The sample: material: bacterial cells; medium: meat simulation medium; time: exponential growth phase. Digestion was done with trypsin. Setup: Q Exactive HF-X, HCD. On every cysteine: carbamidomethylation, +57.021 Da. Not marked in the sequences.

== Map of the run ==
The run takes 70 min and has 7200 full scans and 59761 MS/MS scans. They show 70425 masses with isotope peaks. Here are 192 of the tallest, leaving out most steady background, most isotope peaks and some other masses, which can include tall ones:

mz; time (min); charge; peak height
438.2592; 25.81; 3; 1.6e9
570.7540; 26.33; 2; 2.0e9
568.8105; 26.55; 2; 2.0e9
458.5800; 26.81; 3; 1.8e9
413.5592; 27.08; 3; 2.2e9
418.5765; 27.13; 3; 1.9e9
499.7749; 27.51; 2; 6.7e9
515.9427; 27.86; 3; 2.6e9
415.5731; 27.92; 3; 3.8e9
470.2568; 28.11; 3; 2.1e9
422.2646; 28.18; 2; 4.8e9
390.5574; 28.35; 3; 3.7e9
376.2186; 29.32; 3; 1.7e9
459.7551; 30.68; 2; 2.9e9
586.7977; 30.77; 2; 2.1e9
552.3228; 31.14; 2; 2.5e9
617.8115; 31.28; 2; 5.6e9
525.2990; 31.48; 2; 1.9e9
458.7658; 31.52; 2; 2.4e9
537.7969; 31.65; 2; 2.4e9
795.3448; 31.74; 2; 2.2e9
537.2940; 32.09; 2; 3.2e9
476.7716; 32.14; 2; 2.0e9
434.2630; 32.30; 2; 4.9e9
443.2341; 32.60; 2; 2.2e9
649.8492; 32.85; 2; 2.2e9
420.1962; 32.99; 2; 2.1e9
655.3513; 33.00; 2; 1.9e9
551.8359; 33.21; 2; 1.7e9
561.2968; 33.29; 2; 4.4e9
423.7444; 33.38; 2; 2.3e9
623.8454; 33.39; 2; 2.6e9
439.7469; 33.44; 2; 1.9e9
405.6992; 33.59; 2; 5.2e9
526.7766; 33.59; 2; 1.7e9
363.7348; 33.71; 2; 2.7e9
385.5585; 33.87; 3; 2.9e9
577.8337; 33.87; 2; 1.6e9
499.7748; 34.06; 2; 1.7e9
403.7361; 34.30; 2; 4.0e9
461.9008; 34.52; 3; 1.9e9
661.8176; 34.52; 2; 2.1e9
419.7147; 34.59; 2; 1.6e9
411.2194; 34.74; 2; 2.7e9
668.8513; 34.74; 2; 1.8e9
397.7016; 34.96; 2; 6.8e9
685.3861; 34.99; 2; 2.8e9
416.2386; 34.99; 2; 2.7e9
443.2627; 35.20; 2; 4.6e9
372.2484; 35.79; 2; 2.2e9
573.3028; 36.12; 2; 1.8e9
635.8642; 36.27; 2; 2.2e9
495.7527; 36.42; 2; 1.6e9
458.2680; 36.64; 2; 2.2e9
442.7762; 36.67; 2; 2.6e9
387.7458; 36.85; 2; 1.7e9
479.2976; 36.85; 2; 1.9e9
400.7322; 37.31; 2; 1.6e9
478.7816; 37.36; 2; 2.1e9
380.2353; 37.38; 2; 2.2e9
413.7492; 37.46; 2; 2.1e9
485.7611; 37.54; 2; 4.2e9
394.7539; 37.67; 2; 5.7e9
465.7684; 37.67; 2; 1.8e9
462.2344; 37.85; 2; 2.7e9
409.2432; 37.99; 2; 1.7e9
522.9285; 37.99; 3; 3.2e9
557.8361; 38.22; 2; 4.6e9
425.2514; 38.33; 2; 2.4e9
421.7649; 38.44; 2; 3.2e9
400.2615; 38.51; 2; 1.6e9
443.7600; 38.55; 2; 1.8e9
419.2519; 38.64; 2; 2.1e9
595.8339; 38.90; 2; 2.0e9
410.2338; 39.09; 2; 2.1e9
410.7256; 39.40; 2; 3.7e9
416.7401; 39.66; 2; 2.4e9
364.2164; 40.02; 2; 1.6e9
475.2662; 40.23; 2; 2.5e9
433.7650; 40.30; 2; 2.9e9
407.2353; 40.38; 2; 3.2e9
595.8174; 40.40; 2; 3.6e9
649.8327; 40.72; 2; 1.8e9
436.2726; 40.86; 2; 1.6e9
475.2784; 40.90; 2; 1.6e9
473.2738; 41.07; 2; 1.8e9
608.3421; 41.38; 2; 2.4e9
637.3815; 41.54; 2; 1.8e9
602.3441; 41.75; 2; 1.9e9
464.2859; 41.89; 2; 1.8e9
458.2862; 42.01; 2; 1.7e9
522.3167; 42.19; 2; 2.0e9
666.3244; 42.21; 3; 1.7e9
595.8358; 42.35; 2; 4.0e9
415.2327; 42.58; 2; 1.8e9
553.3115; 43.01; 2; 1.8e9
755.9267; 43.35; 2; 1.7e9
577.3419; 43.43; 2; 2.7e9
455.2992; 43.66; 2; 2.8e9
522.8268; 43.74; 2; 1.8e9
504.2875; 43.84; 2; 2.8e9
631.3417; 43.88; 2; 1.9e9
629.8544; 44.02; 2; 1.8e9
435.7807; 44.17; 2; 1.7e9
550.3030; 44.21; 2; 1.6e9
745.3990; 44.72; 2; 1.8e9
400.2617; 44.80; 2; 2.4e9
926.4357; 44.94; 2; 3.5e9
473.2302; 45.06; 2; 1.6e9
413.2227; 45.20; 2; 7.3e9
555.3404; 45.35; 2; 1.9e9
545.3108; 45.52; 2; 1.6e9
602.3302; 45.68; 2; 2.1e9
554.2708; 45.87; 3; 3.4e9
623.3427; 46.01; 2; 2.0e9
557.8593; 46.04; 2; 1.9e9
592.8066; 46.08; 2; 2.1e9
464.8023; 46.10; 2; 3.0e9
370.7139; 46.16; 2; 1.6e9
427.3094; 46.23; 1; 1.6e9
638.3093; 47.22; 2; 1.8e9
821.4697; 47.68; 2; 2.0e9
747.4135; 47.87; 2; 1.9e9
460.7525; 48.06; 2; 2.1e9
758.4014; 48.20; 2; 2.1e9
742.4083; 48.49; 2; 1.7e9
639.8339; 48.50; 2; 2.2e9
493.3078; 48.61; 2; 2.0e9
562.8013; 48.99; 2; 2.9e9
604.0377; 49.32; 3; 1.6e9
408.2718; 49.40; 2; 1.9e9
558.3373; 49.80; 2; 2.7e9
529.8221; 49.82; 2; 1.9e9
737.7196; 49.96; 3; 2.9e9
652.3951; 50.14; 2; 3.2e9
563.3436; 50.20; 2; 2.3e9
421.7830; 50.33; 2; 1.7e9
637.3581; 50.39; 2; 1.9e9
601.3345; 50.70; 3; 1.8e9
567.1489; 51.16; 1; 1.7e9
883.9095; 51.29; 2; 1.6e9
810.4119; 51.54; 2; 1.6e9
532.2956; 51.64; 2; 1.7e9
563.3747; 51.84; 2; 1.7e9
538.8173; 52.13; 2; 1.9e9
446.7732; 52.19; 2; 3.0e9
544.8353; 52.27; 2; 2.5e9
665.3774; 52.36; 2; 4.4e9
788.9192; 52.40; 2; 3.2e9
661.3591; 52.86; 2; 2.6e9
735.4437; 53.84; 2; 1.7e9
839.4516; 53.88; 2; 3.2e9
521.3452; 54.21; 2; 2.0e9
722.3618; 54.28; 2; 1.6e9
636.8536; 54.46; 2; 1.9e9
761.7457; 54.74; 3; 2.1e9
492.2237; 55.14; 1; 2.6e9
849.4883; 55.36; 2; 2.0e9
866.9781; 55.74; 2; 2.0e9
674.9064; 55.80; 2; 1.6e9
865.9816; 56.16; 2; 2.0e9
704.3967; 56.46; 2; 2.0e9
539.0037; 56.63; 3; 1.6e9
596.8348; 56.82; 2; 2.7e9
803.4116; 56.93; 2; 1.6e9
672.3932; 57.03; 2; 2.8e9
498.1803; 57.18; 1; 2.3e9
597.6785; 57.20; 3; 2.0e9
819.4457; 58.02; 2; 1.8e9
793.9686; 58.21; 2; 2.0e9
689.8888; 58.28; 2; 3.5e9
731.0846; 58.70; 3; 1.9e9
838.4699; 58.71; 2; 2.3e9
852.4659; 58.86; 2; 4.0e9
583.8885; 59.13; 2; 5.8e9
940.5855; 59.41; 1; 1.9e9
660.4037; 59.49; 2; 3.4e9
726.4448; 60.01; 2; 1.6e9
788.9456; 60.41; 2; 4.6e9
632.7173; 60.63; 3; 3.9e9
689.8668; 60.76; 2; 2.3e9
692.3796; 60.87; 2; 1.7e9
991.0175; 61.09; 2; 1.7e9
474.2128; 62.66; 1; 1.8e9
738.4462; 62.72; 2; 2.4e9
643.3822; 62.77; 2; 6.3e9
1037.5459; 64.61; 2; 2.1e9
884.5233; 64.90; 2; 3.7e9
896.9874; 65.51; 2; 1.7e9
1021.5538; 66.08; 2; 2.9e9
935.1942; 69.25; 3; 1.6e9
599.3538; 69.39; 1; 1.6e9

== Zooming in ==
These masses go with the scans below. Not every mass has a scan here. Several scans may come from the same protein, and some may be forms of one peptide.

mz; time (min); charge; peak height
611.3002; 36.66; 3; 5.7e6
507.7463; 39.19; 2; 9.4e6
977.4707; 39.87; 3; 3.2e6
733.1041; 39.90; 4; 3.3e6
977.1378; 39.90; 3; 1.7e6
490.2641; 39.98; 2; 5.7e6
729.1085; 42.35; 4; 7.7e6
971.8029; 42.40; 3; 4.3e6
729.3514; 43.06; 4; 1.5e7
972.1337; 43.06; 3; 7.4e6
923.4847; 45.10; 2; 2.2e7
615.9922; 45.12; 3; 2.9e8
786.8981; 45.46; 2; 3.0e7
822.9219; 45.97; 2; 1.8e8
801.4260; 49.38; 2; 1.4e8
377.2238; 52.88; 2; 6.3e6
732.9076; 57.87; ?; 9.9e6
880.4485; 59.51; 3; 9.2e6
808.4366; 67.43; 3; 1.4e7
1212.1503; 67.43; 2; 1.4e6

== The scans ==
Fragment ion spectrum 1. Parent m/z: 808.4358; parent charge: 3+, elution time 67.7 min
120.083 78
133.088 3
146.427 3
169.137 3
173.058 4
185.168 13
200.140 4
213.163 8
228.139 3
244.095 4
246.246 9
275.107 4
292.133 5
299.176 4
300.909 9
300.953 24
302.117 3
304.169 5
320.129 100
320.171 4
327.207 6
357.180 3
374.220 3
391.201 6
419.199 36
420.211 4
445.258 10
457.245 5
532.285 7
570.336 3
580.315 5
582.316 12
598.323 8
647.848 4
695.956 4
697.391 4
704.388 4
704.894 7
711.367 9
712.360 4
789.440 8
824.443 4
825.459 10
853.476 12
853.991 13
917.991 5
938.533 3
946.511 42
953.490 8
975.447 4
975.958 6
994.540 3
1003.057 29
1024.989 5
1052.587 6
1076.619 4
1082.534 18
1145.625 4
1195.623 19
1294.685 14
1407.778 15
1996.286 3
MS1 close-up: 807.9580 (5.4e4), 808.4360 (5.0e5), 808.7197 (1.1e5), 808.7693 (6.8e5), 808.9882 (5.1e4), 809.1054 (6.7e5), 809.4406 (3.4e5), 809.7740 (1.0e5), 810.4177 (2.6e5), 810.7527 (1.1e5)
Peptide call: DGFVIGEGAGILVIEELEHAQAR
Confidence: near certain
Protein: 3-oxoacyl-[acyl-carrier-protein] synthase 2 (fabF, A0A1D2KUI8)
Assigned peaks: 374.220 y3, 445.258 y4, 582.316 y5, 711.367 y6, 824.443 y7, 953.490 y8, 1082.534 y9, 1195.623 y10, 598.323 y10(2+), 1294.685 y11, 647.848 y11(2+), 1407.778 y12, 704.388 y12(2+), 789.440 y14(2+), 853.476 y16(2+), 917.991 y17(2+), 946.511 y18(2+), 1003.057 y19(2+), 1052.587 y20(2+), 173.058 b2, 320.129 b3, 419.199 b4, 532.285 b5, 994.540 y19-NH3(2+), 1145.625 y22-H2O(2+), 302.117 b3-H2O, 292.133 a3, 391.201 a4, 185.168 int VI-CO, 213.163 int VI, 244.095 int GEG, 299.176 int GAGI, 304.169 int GFV, 357.180 int IGEG, 120.083 immonium F, 704.894 y12(2+) 13C

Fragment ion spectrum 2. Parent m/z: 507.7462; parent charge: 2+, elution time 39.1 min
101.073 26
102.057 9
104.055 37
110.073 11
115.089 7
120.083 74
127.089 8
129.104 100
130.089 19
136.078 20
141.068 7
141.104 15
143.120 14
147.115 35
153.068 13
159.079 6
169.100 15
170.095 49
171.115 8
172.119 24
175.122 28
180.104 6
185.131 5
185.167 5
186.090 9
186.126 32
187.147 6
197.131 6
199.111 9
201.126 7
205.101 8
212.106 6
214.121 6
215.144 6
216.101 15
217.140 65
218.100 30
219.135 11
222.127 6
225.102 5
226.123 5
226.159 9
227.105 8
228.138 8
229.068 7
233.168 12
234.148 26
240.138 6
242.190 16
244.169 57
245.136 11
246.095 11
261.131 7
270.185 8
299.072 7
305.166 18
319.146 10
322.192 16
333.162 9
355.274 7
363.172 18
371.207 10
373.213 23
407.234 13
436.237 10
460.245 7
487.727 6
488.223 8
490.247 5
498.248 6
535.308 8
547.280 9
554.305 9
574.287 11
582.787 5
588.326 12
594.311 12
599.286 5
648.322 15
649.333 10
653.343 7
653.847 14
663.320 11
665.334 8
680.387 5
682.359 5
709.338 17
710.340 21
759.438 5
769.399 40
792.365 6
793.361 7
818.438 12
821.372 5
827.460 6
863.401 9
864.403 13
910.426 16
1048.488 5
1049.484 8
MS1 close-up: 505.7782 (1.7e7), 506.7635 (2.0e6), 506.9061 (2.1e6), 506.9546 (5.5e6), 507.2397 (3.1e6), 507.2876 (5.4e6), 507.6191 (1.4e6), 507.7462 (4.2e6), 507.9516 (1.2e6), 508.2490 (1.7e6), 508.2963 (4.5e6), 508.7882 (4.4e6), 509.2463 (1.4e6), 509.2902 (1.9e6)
Peptide call: NMSQFYPK
Confidence: near certain
Protein: Uncharacterized protein (CNY62_10190, A0A1D2LFL9)
Assigned peaks: 147.115 y1, 244.169 y2, 407.234 y3, 554.305 y4, 682.359 y5, 769.399 y6, 246.095 b2, 129.104 y1-H2O, 130.089 y1-NH3, 226.159 y2-H2O, 665.334 y5-NH3, 229.068 b2-NH3, 218.100 a2, 363.172 int SQF, 101.073 immonium Q, 104.055 immonium M, 120.083 immonium F, 136.078 immonium Y

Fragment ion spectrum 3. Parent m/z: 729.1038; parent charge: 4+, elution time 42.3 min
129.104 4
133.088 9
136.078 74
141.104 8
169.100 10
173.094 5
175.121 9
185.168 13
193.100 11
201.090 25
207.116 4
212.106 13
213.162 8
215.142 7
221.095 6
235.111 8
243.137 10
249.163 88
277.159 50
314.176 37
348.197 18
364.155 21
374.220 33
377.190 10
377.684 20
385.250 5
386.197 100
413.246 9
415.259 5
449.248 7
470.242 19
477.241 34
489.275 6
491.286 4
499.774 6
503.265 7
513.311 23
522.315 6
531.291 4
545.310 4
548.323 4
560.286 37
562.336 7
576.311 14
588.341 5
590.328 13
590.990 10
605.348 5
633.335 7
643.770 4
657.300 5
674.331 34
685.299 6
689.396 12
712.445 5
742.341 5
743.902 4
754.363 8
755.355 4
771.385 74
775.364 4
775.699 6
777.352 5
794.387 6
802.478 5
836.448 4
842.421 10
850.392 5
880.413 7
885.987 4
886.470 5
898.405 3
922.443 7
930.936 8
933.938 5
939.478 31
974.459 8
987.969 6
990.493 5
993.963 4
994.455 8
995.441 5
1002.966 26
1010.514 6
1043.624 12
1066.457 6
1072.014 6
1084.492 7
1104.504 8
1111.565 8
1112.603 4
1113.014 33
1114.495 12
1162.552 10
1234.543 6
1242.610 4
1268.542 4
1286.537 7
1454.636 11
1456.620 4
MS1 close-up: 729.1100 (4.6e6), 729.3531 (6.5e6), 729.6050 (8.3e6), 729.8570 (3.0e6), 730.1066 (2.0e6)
Peptide call: IYAELVGYGSTGDAHHMTAPAPNGEGAAR
Confidence: near certain
Protein: 3-oxoacyl-[acyl-carrier-protein] synthase 2 (fabF, A0A1D2KUI8)
Assigned peaks: 175.121 y1, 374.220 y4, 503.265 y5, 560.286 y6, 674.331 y7, 771.385 y8, 386.197 y8(2+), 842.421 y9, 939.478 y10, 470.242 y10(2+), 1010.514 y11, 1111.565 y12, 1242.610 y13, 794.387 y16(2+), 880.413 y18(2+), 930.936 y19(2+), 974.459 y20(2+), 1002.966 y21(2+), 1084.492 y22(2+), 1113.014 y23(2+), 742.341 y23(3+), 1162.552 y24(2+), 775.364 y24(3+), 277.159 b2, 348.197 b3, 477.241 b4, 590.328 b5, 689.396 b6, 987.969 b19(2+), 1072.014 b21(2+), 657.300 y7-NH3, 754.363 y8-NH3, 377.190 y8-H2O(2+), 377.684 y8-NH3(2+), 922.443 y10-NH3, 993.963 y21-H2O(2+), 994.455 y21-NH3(2+), 1104.504 y23-NH3(2+), 249.163 a2, 449.248 a4, 141.104 int AP-CO, 169.100 int AP, 173.094 int TA, 185.168 int LV-CO, 193.100 int GY-CO, 201.090 int AE, 207.116 int YA-CO, 212.106 int PN, 213.162 int LV, 215.142 int EL-CO, 221.095 int GY, 235.111 int YA, 243.137 int EL, 314.176 int AEL, 364.155 int YAE, 413.246 int AELV, 136.078 immonium Y, 775.699 y24(3+) 13C

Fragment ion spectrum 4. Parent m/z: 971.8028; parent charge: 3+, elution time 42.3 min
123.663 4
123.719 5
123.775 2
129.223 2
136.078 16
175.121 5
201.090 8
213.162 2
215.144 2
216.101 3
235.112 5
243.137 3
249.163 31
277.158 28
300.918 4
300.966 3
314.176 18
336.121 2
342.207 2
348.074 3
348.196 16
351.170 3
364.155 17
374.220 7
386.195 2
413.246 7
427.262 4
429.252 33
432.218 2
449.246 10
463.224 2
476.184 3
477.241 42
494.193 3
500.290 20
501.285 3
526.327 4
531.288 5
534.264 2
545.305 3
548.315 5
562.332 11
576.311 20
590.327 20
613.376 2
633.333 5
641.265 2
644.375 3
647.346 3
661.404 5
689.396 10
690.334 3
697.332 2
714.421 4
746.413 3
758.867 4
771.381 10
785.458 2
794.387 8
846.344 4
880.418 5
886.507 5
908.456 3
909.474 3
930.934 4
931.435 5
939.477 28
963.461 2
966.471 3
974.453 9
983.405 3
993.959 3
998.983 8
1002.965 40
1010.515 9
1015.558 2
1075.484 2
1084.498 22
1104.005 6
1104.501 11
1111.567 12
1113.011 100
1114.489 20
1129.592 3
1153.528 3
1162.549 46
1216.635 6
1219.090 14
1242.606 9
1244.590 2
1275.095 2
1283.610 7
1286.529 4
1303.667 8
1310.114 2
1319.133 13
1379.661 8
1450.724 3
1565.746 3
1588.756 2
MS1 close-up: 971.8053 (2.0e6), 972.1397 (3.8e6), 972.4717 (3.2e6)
Same neutral mass as scan 3, at another charge and at about the same time. The peaks in common include that scan's y16(2+), y18(2+), y19(2+), y20(2+), y21(2+), y22(2+), y23(2+) and y24(2+).
Peptide call: IYAELVGYGSTGDAHHMTAPAPNGEGAAR
Confidence: near certain
Protein: 3-oxoacyl-[acyl-carrier-protein] synthase 2 (fabF, A0A1D2KUI8)
Assigned peaks: 175.121 y1, 374.220 y4, 771.381 y8, 386.195 y8(2+), 939.477 y10, 1010.515 y11, 1111.567 y12, 1242.606 y13, 1379.661 y14, 690.334 y14(2+), 758.867 y15(2+), 794.387 y16(2+), 880.418 y18(2+), 930.934 y19(2+), 974.453 y20(2+), 1002.965 y21(2+), 1084.498 y22(2+), 1113.011 y23(2+), 1162.549 y24(2+), 1219.090 y25(2+), 1283.610 y26(2+), 1319.133 y27(2+), 277.158 b2, 348.196 b3, 477.241 b4, 590.327 b5, 689.396 b6, 746.413 b7, 993.959 y21-H2O(2+), 1075.484 y22-H2O(2+), 1104.005 y23-H2O(2+), 1104.501 y23-NH3(2+), 1153.528 y24-H2O(2+), 1275.095 y26-NH3(2+), 1310.114 y27-H2O(2+), 249.163 a2, 449.246 a4, 562.332 a5, 661.404 a6, 201.090 int AE, 213.162 int LV, 215.144 int EL-CO, 235.112 int YA, 243.137 int EL, 314.176 int AEL, 342.207 int ELV, 364.155 int YAE, 413.246 int AELV, 136.078 immonium Y, 931.435 y19(2+) 13C
Likely co-fragmented peptide: SAGYDFSSNETATIAPGQK (2+, m/z 972.47): 216.101 b3, 429.252 y4, 494.193 b5, 500.290 y5, 613.376 y6, 641.265 b6, 714.421 y7, 785.458 y8, 886.507 y9, 1015.558 y10, 1129.592 y11, 1216.635 y12, 1303.667 y13

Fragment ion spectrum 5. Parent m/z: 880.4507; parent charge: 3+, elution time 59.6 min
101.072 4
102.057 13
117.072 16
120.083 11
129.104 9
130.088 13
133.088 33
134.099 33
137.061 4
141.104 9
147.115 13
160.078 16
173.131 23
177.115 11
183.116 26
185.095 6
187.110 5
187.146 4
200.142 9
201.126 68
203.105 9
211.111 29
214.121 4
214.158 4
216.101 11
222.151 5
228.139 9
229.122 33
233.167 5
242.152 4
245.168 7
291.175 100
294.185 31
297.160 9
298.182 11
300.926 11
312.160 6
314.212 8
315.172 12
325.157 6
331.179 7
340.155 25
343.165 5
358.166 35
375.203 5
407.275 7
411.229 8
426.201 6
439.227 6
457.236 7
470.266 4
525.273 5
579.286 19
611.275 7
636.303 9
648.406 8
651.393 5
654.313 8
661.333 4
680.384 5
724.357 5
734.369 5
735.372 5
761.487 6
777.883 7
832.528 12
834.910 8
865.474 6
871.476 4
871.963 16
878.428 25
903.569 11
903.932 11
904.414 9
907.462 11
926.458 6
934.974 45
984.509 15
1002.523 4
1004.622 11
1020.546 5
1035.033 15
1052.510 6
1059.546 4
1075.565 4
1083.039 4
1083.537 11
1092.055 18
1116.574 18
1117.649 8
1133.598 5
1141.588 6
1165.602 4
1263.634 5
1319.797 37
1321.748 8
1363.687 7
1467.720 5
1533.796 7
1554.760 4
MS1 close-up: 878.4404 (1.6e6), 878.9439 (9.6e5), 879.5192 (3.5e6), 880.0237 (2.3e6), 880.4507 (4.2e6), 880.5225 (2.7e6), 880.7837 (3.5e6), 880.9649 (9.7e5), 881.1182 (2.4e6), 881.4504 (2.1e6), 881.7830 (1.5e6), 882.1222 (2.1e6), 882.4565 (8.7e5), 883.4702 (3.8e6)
Peptide call: EVEVNTVLSNSFGFGGHNACLIFK
Confidence: near certain
Protein: 3-oxoacyl-[acyl-carrier-protein] synthase 2 (fabF, A0A1D2KUI8)
Assigned peaks: 147.115 y1, 294.185 y2, 407.275 y3, 680.384 y5, 865.474 y7, 1002.523 y8, 1059.546 y9, 1116.574 y10, 1263.634 y11, 1467.720 y13, 734.369 y13(2+), 1554.760 y14, 777.883 y14(2+), 834.910 y15(2+), 878.428 y16(2+), 934.974 y17(2+), 984.509 y18(2+), 1035.033 y19(2+), 1092.055 y20(2+), 1141.588 y21(2+), 229.122 b2, 358.166 b3, 457.236 b4, 129.104 y1-H2O, 130.088 y1-NH3, 926.458 y17-NH3(2+), 1083.039 y20-H2O(2+), 1083.537 y20-NH3(2+), 211.111 b2-H2O, 340.155 b3-H2O, 439.227 b4-H2O, 654.313 b6-H2O, 102.057 a1, 201.126 a2, 214.121 int VN, 216.101 int NT, 297.160 int VNT-H2O, 314.212 int TVL, 315.172 int VNT, 325.157 int EVN-H2O, 343.165 int EVN, 120.083 immonium F

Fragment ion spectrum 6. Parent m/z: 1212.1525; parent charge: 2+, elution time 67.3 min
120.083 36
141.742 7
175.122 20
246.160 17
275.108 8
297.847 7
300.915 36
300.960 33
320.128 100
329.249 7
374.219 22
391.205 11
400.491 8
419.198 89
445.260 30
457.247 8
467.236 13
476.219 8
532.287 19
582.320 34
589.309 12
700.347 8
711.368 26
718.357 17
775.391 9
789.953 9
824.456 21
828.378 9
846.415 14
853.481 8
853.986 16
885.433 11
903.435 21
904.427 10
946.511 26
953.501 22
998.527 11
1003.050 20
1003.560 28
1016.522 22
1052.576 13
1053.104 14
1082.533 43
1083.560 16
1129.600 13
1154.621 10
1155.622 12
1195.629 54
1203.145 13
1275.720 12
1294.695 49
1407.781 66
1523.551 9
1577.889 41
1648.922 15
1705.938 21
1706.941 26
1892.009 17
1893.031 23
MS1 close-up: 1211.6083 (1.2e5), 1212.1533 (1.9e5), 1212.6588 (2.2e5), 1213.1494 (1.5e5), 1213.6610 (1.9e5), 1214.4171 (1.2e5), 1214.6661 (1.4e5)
Same neutral mass as scan 1, at another charge and at about the same time. The peaks in common include that scan's y9, y10, y11, y12, y16(2+), y18(2+), y19(2+) and y20(2+).
Peptide call: DGFVIGEGAGILVIEELEHAQAR
Confidence: near certain
Protein: 3-oxoacyl-[acyl-carrier-protein] synthase 2 (fabF, A0A1D2KUI8)
Assigned peaks: 175.122 y1, 246.160 y2, 374.219 y3, 445.260 y4, 582.320 y5, 711.368 y6, 824.456 y7, 953.501 y8, 1082.533 y9, 1195.629 y10, 1294.695 y11, 1407.781 y12, 1577.889 y14, 1648.922 y15, 1705.938 y16, 853.481 y16(2+), 1892.009 y18, 946.511 y18(2+), 1003.050 y19(2+), 1052.576 y20(2+), 1154.621 y22(2+), 320.128 b3, 419.198 b4, 532.287 b5, 589.309 b6, 718.357 b7, 846.415 b9, 903.435 b10, 1016.522 b11, 1129.600 b12, 700.347 b7-H2O, 885.433 b10-H2O, 391.205 a4, 1203.145 prec-H2O(2+), 120.083 immonium F, 853.986 y16(2+) 13C, 1003.560 y19(2+) 13C, 1706.941 y16 13C

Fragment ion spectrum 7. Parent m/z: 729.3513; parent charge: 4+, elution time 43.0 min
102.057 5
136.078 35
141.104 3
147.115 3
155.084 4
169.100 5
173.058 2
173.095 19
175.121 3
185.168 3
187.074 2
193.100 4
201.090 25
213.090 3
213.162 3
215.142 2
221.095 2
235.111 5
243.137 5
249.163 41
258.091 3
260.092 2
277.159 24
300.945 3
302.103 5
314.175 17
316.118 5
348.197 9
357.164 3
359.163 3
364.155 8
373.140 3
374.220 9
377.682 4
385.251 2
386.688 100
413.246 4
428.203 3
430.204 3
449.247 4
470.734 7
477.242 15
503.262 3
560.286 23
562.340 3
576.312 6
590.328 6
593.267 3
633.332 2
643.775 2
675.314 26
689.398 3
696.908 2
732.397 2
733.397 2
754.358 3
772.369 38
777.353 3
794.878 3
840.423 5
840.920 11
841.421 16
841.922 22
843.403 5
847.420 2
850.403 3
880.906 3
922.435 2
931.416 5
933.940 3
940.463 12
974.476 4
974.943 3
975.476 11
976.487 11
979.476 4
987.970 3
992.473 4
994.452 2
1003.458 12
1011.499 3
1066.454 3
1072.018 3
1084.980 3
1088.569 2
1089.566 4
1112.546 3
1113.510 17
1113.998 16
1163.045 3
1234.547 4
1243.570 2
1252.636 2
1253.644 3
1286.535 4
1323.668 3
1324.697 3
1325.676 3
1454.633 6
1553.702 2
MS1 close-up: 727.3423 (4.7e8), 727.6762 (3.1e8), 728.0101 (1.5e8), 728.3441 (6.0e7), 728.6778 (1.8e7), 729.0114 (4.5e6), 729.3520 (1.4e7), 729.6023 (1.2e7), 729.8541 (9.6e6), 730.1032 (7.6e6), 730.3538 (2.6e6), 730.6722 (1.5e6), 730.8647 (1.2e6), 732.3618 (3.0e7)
Compared with scan 4, the neutral mass is about 0.99 Da heavier. The peaks in common include that scan's b2, b3, b4, b5, b6, y1 and y4. Moved by the same mass, divided by the ion's charge: scan 4's y8 to 772.369, y8(2+) to 386.688, y10 to 940.463, y11 to 1011.499, y12 to 1112.546.
Peptide call: IYAELVGYGSTGDAHHMTAPAPN(deam)GEGAAR
Confidence: near certain
Protein: 3-oxoacyl-[acyl-carrier-protein] synthase 2 (fabF, A0A1D2KUI8)
Assigned peaks: 175.121 y1, 374.220 y4, 503.262 y5, 560.286 y6, 675.314 y7, 772.369 y8, 386.688 y8(2+), 843.403 y9, 940.463 y10, 470.734 y10(2+), 1011.499 y11, 1112.546 y12, 794.878 y16(2+), 880.906 y18(2+), 974.943 y20(2+), 1003.458 y21(2+), 1084.980 y22(2+), 1113.510 y23(2+), 1163.045 y24(2+), 277.159 b2, 348.197 b3, 477.242 b4, 590.328 b5, 689.398 b6, 987.970 b19(2+), 1072.018 b21(2+), 754.358 y8-H2O, 377.682 y8-H2O(2+), 994.452 y21-H2O(2+), 249.163 a2, 449.247 a4, 141.104 int AP-CO, 155.084 int TA-H2O, 169.100 int AP, 173.058 int GD, 173.095 int TA, 185.168 int LV-CO, 187.074 int DA, 193.100 int GY-CO, 201.090 int AE, 213.090 int PN(deam), 213.162 int LV, 215.142 int EL-CO, 221.095 int GY, 235.111 int YA, 243.137 int EL, 302.103 int N(deam)GE, 314.175 int AEL, 364.155 int YAE, 413.246 int AELV, 102.057 immonium E, 136.078 immonium Y

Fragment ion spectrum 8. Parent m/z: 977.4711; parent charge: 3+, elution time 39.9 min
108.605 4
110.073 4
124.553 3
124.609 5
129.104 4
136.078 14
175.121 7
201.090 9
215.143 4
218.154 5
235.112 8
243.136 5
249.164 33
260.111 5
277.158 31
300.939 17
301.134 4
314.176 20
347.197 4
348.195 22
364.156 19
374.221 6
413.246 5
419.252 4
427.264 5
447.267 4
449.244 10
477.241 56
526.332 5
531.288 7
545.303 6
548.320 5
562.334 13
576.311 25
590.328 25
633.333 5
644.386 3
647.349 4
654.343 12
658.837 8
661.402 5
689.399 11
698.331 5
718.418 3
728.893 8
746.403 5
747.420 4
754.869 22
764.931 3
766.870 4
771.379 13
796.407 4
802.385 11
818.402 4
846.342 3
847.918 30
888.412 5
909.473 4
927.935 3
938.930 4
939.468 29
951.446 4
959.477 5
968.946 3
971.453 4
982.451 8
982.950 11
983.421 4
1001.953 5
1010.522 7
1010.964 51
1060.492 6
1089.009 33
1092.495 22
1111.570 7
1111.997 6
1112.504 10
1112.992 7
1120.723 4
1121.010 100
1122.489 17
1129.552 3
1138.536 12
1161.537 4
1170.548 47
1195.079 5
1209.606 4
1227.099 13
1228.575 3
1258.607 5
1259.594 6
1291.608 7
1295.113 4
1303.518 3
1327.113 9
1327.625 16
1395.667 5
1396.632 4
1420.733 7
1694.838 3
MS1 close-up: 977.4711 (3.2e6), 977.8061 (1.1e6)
Peptide call: IYAELVGYGSTGDAHHM(ox)TAPAPNGEGAAR as its M+1 isotope
Confidence: near certain
Protein: 3-oxoacyl-[acyl-carrier-protein] synthase 2 (fabF, A0A1D2KUI8)
Assigned peaks: 175.121 y1, 374.221 y4, 771.379 y8, 939.468 y10, 1010.522 y11, 1111.570 y12, 1258.607 y13, 1395.667 y14, 698.331 y14(2+), 766.870 y15(2+), 802.385 y16(2+), 888.412 y18(2+), 938.930 y19(2+), 982.451 y20(2+), 1010.964 y21(2+), 1092.495 y22(2+), 1121.010 y23(2+), 1170.548 y24(2+), 1227.099 y25(2+), 1291.608 y26(2+), 1327.113 y27(2+), 277.158 b2, 348.195 b3, 477.241 b4, 590.328 b5, 689.399 b6, 746.403 b7, 909.473 b8, 1001.953 y21-H2O(2+), 1060.492 y22-CH4SO(2+), 1089.009 y23-CH4SO(2+), 1111.997 y23-H2O(2+), 1112.504 y23-NH3(2+), 1138.536 y24-CH4SO(2+), 1161.537 y24-H2O(2+), 1195.079 y25-CH4SO(2+), 951.446 b18-H2O(2+), 249.164 a2, 449.244 a4, 562.334 a5, 661.402 a6, 718.418 a7, 971.453 prec-NH3(3+), 201.090 int AE, 215.143 int EL-CO, 235.112 int YA, 243.136 int EL, 314.176 int AEL, 364.156 int YAE, 413.246 int AELV, 110.073 immonium H, 136.078 immonium Y, 982.950 y20(2+) 13C, 1327.625 y27(2+) 13C

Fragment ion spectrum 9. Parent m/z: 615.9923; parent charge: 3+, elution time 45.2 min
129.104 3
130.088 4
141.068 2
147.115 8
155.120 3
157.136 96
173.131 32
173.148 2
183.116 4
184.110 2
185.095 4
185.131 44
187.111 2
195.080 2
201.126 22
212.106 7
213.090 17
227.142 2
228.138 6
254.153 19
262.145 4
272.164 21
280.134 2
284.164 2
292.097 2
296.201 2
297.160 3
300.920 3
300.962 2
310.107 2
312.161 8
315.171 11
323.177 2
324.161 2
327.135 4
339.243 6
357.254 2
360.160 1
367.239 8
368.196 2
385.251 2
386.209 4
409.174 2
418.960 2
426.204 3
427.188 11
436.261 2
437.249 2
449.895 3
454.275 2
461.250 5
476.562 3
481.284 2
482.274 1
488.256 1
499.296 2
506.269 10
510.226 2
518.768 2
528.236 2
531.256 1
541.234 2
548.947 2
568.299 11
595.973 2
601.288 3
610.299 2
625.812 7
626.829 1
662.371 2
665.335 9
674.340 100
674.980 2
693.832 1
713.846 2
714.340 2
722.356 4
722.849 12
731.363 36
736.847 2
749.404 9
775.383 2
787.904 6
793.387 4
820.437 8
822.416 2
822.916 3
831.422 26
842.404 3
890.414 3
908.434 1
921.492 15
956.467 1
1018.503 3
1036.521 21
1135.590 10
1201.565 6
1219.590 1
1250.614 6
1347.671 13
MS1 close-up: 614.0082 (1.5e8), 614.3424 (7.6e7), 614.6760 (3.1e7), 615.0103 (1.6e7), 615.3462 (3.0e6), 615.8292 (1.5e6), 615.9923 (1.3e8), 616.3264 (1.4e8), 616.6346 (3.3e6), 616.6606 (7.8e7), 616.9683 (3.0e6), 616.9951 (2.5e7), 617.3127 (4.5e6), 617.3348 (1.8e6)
Peptide call: ALSLNPDVDTASRPFDK
Confidence: near certain
Protein: 3-oxoacyl-[acyl-carrier-protein] synthase 2 (fabF, A0A1D2KUI8)
Assigned peaks: 147.115 y1, 262.145 y2, 506.269 y4, 662.371 y5, 749.404 y6, 820.437 y7, 921.492 y8, 461.250 y8(2+), 1036.521 y9, 518.768 y9(2+), 1135.590 y10, 568.299 y10(2+), 1250.614 y11, 625.812 y11(2+), 1347.671 y12, 674.340 y12(2+), 731.363 y13(2+), 787.904 y14(2+), 831.422 y15(2+), 185.131 b2, 272.164 b3, 385.251 b4, 499.296 b5, 129.104 y1-H2O, 130.088 y1-NH3, 488.256 y4-H2O, 323.177 y5-NH3(2+), 1018.503 y9-H2O, 665.335 y12-H2O(2+), 722.356 y13-H2O(2+), 722.849 y13-NH3(2+), 822.416 y15-H2O(2+), 822.916 y15-NH3(2+), 254.153 b3-H2O, 367.239 b4-H2O, 481.284 b5-H2O, 157.136 a2, 357.254 a4, 173.131 int LS-CO, 183.116 int LS-H2O, 184.110 int NP-CO, 185.095 int PD-CO, 201.126 int LS, 212.106 int NP, 213.090 int PD, 228.138 int LN, 297.160 int SLN-H2O, 312.161 int PDV, 315.171 int SLN, 327.135 int NPD, 360.160 int PFD, 426.204 int NPDV, 427.188 int PDVD, 528.236 int PDVDT

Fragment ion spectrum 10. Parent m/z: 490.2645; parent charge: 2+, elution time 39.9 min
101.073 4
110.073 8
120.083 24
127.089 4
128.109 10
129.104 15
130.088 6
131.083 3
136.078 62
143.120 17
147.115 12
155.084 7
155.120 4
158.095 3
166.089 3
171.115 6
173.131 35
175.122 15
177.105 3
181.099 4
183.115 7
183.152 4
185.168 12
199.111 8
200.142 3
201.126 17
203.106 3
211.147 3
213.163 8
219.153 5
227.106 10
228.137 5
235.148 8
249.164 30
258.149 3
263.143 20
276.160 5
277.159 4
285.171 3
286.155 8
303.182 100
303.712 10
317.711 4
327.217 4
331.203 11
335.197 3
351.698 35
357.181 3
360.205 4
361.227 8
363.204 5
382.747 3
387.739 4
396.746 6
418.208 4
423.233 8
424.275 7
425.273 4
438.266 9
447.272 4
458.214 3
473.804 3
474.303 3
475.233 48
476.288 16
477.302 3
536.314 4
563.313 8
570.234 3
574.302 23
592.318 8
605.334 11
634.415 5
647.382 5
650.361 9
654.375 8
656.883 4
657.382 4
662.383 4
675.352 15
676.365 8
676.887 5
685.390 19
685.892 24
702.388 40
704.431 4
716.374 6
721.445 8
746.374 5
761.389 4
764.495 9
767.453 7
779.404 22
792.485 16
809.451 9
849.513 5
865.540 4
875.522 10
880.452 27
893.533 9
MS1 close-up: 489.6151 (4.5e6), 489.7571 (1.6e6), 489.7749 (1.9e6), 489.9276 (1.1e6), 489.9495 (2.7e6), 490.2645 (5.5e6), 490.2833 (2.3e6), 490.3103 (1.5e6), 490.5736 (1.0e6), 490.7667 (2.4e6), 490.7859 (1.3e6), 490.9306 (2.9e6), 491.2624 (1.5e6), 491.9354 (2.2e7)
Peptide call: VTENLFEK
Confidence: near certain
Protein: Endonuclease III (nth, A0A2X0QIR4)
Assigned peaks: 147.115 y1, 276.160 y2, 423.233 y3, 536.314 y4, 650.361 y5, 779.404 y6, 880.452 y7, 201.126 b2, 129.104 y1-H2O, 130.088 y1-NH3, 258.149 y2-H2O, 761.389 y6-H2O, 183.115 b2-H2O, 173.131 a2, 120.083 immonium F
Likely co-fragmented peptide: YIPEITSR (2+, m/z 489.77): 175.122 y1, 277.159 b2, 363.204 y3, 476.288 y4, 605.334 y5, 702.388 y6

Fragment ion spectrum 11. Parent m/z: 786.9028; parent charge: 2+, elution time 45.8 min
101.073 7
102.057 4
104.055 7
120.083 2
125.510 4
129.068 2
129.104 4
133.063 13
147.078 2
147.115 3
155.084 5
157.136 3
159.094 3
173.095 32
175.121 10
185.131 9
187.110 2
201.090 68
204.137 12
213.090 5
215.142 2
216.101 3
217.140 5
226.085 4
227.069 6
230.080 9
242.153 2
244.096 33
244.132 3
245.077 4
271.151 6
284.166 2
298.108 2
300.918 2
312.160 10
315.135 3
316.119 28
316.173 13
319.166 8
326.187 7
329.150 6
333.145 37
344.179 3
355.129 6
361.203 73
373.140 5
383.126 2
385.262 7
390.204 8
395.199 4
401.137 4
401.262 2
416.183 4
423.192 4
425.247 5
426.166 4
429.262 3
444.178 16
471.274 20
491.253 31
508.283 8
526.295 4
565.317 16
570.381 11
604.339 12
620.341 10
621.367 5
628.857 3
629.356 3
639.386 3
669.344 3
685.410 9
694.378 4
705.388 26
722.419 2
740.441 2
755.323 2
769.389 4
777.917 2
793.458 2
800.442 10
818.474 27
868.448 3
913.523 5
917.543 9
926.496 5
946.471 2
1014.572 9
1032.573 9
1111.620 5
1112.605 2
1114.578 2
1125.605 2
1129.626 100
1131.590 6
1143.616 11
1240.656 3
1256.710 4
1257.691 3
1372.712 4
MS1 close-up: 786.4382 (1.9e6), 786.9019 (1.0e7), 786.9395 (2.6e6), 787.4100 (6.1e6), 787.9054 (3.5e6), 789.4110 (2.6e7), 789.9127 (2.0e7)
Peptide call: AEDQPDVLTITADGK
Confidence: near certain
Protein: Uncharacterized protein (CNY62_10190, A0A1D2LFL9)
Assigned peaks: 147.115 y1, 204.137 y2, 319.166 y3, 390.204 y4, 491.253 y5, 604.339 y6, 705.388 y7, 818.474 y8, 917.543 y9, 1032.573 y10, 1129.626 y11, 565.317 y11(2+), 1257.691 y12, 1372.712 y13, 201.090 b2, 316.119 b3, 444.178 b4, 129.104 y1-H2O, 187.110 y2-NH3, 1111.620 y11-H2O, 1112.605 y11-NH3, 1240.656 y12-NH3, 620.341 y12-H2O(2+), 298.108 b3-H2O, 426.166 b4-H2O, 173.095 a2, 416.183 a4, 213.090 int PD, 215.142 int LT, 216.101 int DQ-CO, 244.096 int DQ, 312.160 int PDV, 355.129 int EDQ-H2O, 373.140 int EDQ, 425.247 int PDVL, 526.295 int PDVLT, 101.073 immonium Q, 102.057 immonium E
Likely co-fragmented peptide: LAMIETLDNGKPIR (2+, m/z 785.95): 175.121 y1, 185.131 b2, 316.173 b3, 385.262 y3, 429.262 b4, 570.381 y5

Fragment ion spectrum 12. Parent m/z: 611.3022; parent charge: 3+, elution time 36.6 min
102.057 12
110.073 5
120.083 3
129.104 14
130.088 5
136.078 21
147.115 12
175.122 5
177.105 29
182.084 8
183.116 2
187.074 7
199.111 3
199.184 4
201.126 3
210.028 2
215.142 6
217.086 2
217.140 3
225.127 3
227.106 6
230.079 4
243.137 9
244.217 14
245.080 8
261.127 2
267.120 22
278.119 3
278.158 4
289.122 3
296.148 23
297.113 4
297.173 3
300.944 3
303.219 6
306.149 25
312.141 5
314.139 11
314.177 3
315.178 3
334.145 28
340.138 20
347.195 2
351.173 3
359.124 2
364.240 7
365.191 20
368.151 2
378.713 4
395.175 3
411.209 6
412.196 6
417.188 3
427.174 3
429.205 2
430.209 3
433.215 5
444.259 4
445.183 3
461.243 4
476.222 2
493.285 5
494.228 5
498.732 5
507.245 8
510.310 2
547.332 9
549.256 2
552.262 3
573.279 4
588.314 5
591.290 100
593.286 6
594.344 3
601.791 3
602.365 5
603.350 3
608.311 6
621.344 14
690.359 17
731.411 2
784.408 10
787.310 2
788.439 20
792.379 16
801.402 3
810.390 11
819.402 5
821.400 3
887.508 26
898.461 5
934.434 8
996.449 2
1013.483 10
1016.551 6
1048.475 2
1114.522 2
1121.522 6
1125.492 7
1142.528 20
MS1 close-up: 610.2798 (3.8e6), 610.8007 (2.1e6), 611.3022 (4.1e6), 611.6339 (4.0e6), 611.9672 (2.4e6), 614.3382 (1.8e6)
Peptide call: IIHEQYNDEVPESMK
Confidence: very likely
Protein: Endonuclease III (nth, A0A2X0QIR4)
Assigned peaks: 147.115 y1, 278.158 y2, 365.191 y3, 591.290 y5, 296.148 y5(2+), 690.359 y6, 819.402 y7, 934.434 y8, 1048.475 y9, 364.240 b3, 493.285 b4, 621.344 b5, 784.408 b6, 898.461 b7, 1013.483 b8, 507.245 b8(2+), 1142.528 b9, 129.104 y1-H2O, 130.088 y1-NH3, 261.127 y2-NH3, 476.222 y4-H2O, 573.279 y5-H2O, 996.449 b8-NH3, 498.732 b8-NH3(2+), 1125.492 b9-NH3, 199.184 a2, 199.111 int PE-CO, 217.086 int ES, 227.106 int PE, 230.079 int ND, 245.080 int DE, 278.119 int YN, 314.139 int PES, 359.124 int NDE, 395.175 int HEQ, 445.183 int PESM, 102.057 immonium E, 110.073 immonium H, 136.078 immonium Y

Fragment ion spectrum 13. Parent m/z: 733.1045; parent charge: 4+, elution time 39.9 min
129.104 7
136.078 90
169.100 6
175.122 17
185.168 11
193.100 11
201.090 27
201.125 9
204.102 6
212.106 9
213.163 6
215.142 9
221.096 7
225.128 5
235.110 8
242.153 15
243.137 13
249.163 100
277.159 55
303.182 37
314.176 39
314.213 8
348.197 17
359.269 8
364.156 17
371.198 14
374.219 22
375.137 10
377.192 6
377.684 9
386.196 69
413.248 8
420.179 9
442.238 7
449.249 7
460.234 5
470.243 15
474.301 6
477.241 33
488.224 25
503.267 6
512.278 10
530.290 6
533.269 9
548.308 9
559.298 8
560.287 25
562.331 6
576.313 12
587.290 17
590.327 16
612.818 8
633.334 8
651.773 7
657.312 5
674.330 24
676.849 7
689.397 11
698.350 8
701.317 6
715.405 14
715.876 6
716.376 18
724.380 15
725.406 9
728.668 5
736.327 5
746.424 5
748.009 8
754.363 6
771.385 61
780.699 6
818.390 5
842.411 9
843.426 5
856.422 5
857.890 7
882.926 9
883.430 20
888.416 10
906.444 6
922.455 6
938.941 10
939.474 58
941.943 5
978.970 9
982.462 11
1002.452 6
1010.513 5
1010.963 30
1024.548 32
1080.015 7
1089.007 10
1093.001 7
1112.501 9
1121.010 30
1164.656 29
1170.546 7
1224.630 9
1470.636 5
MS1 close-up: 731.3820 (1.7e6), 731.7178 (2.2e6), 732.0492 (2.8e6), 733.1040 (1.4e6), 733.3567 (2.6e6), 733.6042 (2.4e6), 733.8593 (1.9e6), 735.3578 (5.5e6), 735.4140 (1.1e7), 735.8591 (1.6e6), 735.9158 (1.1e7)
Compared with scan 4, this peptide measures about 16.00 Da heavier. The peaks in common include scan 4's b6, b7, y1, y4, y8, y8(2+), y10 and y11. Shifted by that mass, divided by the ion's charge: scan 4's y18(2+) to 888.416, y19(2+) to 938.941, y20(2+) to 982.462, y21(2+) to 1010.963, y23(2+) to 1121.010.
Peptide call: IYAELVGYGSTGDAHHM(ox)TAPAPNGEGAAR
Confidence: near certain
Protein: 3-oxoacyl-[acyl-carrier-protein] synthase 2 (fabF, A0A1D2KUI8)
Assigned peaks: 175.122 y1, 374.219 y4, 503.267 y5, 560.287 y6, 674.330 y7, 771.385 y8, 386.196 y8(2+), 939.474 y10, 470.243 y10(2+), 1010.513 y11, 888.416 y18(2+), 938.941 y19(2+), 982.462 y20(2+), 1010.963 y21(2+), 728.668 y22(3+), 1121.010 y23(2+), 1170.546 y24(2+), 780.699 y24(3+), 818.390 y25(3+), 277.159 b2, 348.197 b3, 477.241 b4, 590.327 b5, 689.397 b6, 746.424 b7, 1080.015 b21(2+), 657.312 y7-NH3, 754.363 y8-NH3, 377.192 y8-H2O(2+), 377.684 y8-NH3(2+), 922.455 y10-NH3, 1002.452 y21-NH3(2+), 1089.007 y23-CH4SO(2+), 1112.501 y23-NH3(2+), 249.163 a2, 449.249 a4, 562.331 a5, 169.100 int AP, 185.168 int LV-CO, 193.100 int GY-CO, 201.090 int AE, 212.106 int PN, 213.163 int LV, 215.142 int EL-CO, 221.096 int GY, 225.128 int EL-H2O, 235.110 int YA, 243.137 int EL, 314.176 int AEL, 364.156 int YAE, 413.248 int AELV, 136.078 immonium Y

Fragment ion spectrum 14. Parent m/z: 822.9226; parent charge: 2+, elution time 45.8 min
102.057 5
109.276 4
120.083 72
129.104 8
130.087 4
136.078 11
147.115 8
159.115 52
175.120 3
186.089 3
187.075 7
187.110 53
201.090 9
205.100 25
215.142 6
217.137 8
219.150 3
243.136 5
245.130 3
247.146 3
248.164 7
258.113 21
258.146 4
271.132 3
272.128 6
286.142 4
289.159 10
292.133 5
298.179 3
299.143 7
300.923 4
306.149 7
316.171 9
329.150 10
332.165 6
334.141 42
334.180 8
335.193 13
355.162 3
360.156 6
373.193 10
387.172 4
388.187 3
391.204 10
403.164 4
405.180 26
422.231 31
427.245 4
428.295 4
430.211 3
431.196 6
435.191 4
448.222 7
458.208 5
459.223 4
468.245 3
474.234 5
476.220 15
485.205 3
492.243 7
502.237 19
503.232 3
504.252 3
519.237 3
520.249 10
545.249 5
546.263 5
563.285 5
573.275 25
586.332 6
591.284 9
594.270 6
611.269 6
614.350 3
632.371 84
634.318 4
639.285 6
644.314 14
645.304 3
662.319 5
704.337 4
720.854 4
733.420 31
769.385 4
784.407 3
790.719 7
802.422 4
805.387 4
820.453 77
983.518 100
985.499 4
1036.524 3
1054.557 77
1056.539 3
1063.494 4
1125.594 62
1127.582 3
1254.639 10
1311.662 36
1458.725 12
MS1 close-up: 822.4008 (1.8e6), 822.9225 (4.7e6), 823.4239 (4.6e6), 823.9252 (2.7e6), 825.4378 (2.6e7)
Peptide call: SVFGEAAYSTPISSTK
Confidence: near certain
Protein: 3-oxoacyl-[acyl-carrier-protein] synthase 2 (fabF, A0A1D2KUI8)
Assigned peaks: 147.115 y1, 248.164 y2, 335.193 y3, 422.231 y4, 632.371 y6, 733.420 y7, 820.453 y8, 983.518 y9, 1054.557 y10, 1125.594 y11, 1254.639 y12, 1311.662 y13, 1458.725 y14, 187.110 b2, 334.180 b3, 391.204 b4, 520.249 b5, 591.284 b6, 662.319 b7, 129.104 y1-H2O, 130.087 y1-NH3, 316.171 b3-H2O, 373.193 b4-H2O, 502.237 b5-H2O, 573.275 b6-H2O, 644.314 b7-H2O, 159.115 a2, 187.075 int GE, 201.090 int EA, 205.100 int FG, 219.150 int VF-CO, 247.146 int VF, 258.113 int GEA, 272.128 int EAA, 286.142 int STP, 298.179 int PIS, 306.149 int AAY, 329.150 int GEAA, 405.180 int FGEA, 435.191 int EAAY, 102.057 immonium E, 120.083 immonium F, 136.078 immonium Y

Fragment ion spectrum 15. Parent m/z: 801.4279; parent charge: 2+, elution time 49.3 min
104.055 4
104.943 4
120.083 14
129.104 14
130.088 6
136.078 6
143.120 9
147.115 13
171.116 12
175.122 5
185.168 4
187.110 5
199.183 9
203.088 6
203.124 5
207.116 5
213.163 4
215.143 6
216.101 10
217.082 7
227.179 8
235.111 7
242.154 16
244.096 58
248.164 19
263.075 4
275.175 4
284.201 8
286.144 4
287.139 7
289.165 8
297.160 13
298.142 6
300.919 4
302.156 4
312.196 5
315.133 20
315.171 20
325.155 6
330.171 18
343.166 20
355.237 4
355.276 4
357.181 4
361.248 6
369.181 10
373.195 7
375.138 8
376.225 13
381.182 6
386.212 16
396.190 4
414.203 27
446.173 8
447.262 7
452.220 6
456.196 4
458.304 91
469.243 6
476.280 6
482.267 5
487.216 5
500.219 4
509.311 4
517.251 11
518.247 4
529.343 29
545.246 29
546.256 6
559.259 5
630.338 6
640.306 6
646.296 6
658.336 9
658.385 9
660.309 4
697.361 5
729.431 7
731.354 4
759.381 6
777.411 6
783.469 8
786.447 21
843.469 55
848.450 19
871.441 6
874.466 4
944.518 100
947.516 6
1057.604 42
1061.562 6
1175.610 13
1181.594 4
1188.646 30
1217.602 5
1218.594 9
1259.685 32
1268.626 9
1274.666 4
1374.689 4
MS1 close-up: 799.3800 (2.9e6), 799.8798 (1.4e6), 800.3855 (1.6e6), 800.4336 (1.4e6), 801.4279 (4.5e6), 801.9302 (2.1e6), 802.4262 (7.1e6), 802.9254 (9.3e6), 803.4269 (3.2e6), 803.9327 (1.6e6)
Peptide call: GDAVAMITGGAEAPITK
Confidence: near certain
Protein: 3-oxoacyl-[acyl-carrier-protein] synthase 2 (fabF, A0A1D2KUI8)
Assigned peaks: 147.115 y1, 248.164 y2, 361.248 y3, 458.304 y4, 529.343 y5, 658.385 y6, 729.431 y7, 786.447 y8, 843.469 y9, 944.518 y10, 1057.604 y11, 1188.646 y12, 1259.685 y13, 244.096 b3, 343.166 b4, 414.203 b5, 545.246 b6, 658.336 b7, 759.381 b8, 129.104 y1-H2O, 130.088 y1-NH3, 325.155 b4-H2O, 396.190 b5-H2O, 216.101 a3, 315.171 a4, 386.212 a5, 517.251 a6, 630.338 a7, 143.120 int AV-CO, 171.116 int AV, 203.088 int AM, 215.143 int IT, 242.154 int AVA, 286.144 int DAV, 287.139 int TGGA, 298.142 int EAP, 302.156 int VAM, 312.196 int PIT, 315.133 int GGAE, 357.181 int DAVA, 369.181 int AEAP, 373.195 int AVAM, 104.055 immonium M

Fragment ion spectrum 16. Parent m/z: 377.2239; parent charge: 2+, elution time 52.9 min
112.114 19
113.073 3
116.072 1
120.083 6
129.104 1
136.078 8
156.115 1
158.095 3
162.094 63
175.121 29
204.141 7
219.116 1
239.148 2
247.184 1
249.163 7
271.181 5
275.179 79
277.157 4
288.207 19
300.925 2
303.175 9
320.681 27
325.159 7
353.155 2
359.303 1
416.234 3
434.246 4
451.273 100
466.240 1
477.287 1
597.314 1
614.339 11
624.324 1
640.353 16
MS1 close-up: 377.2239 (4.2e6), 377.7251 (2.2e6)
Peptide call: no reliable match

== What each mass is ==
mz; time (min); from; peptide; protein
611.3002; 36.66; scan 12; IIHEQYNDEVPESMK; nth
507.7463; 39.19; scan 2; NMSQFYPK; Uncharacterized protein (A0A1D2LFL9)
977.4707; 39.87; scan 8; IYAELVGYGSTGDAHHM(ox)TAPAPNGEGAAR as its M+1 isotope; fabF
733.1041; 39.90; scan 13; IYAELVGYGSTGDAHHM(ox)TAPAPNGEGAAR; fabF
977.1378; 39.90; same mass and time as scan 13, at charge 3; IYAELVGYGSTGDAHHM(ox)TAPAPNGEGAAR; fabF
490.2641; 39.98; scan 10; VTENLFEK; nth
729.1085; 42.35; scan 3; IYAELVGYGSTGDAHHMTAPAPNGEGAAR; fabF
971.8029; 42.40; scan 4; IYAELVGYGSTGDAHHMTAPAPNGEGAAR; fabF
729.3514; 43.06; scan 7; IYAELVGYGSTGDAHHMTAPAPN(deam)GEGAAR; fabF
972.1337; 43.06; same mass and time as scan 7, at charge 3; IYAELVGYGSTGDAHHMTAPAPN(deam)GEGAAR; fabF
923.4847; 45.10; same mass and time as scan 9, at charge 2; ALSLNPDVDTASRPFDK; fabF
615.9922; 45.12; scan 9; ALSLNPDVDTASRPFDK; fabF
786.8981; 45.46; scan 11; AEDQPDVLTITADGK; Uncharacterized protein (A0A1D2LFL9)
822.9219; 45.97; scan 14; SVFGEAAYSTPISSTK; fabF
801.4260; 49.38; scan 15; GDAVAMITGGAEAPITK; fabF
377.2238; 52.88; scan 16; unknown; -
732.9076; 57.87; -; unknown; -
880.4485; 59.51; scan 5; EVEVNTVLSNSFGFGGHNACLIFK; fabF
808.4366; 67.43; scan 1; DGFVIGEGAGILVIEELEHAQAR; fabF
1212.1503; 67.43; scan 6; DGFVIGEGAGILVIEELEHAQAR; fabF

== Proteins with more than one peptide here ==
- Scans 1, 3, 4, 5, 6, 7, 8, 9, 13, 14 and 15: 6 peptides of 3-oxoacyl-[acyl-carrier-protein] synthase 2 (fabF, A0A1D2KUI8). These scans cover residues 180-196, 207-223, 226-248, 252-280, 319-334 and 385-408 of its 412 residues.
- Scans 2 and 11: 2 peptides of Uncharacterized protein (CNY62_10190, A0A1D2LFL9). These scans cover residues 127-134 and 279-293 of its 356 residues.
- Scans 10 and 12: 2 peptides of Endonuclease III (nth, A0A2X0QIR4). These scans cover residues 51-58 and 96-110 of its 219 residues.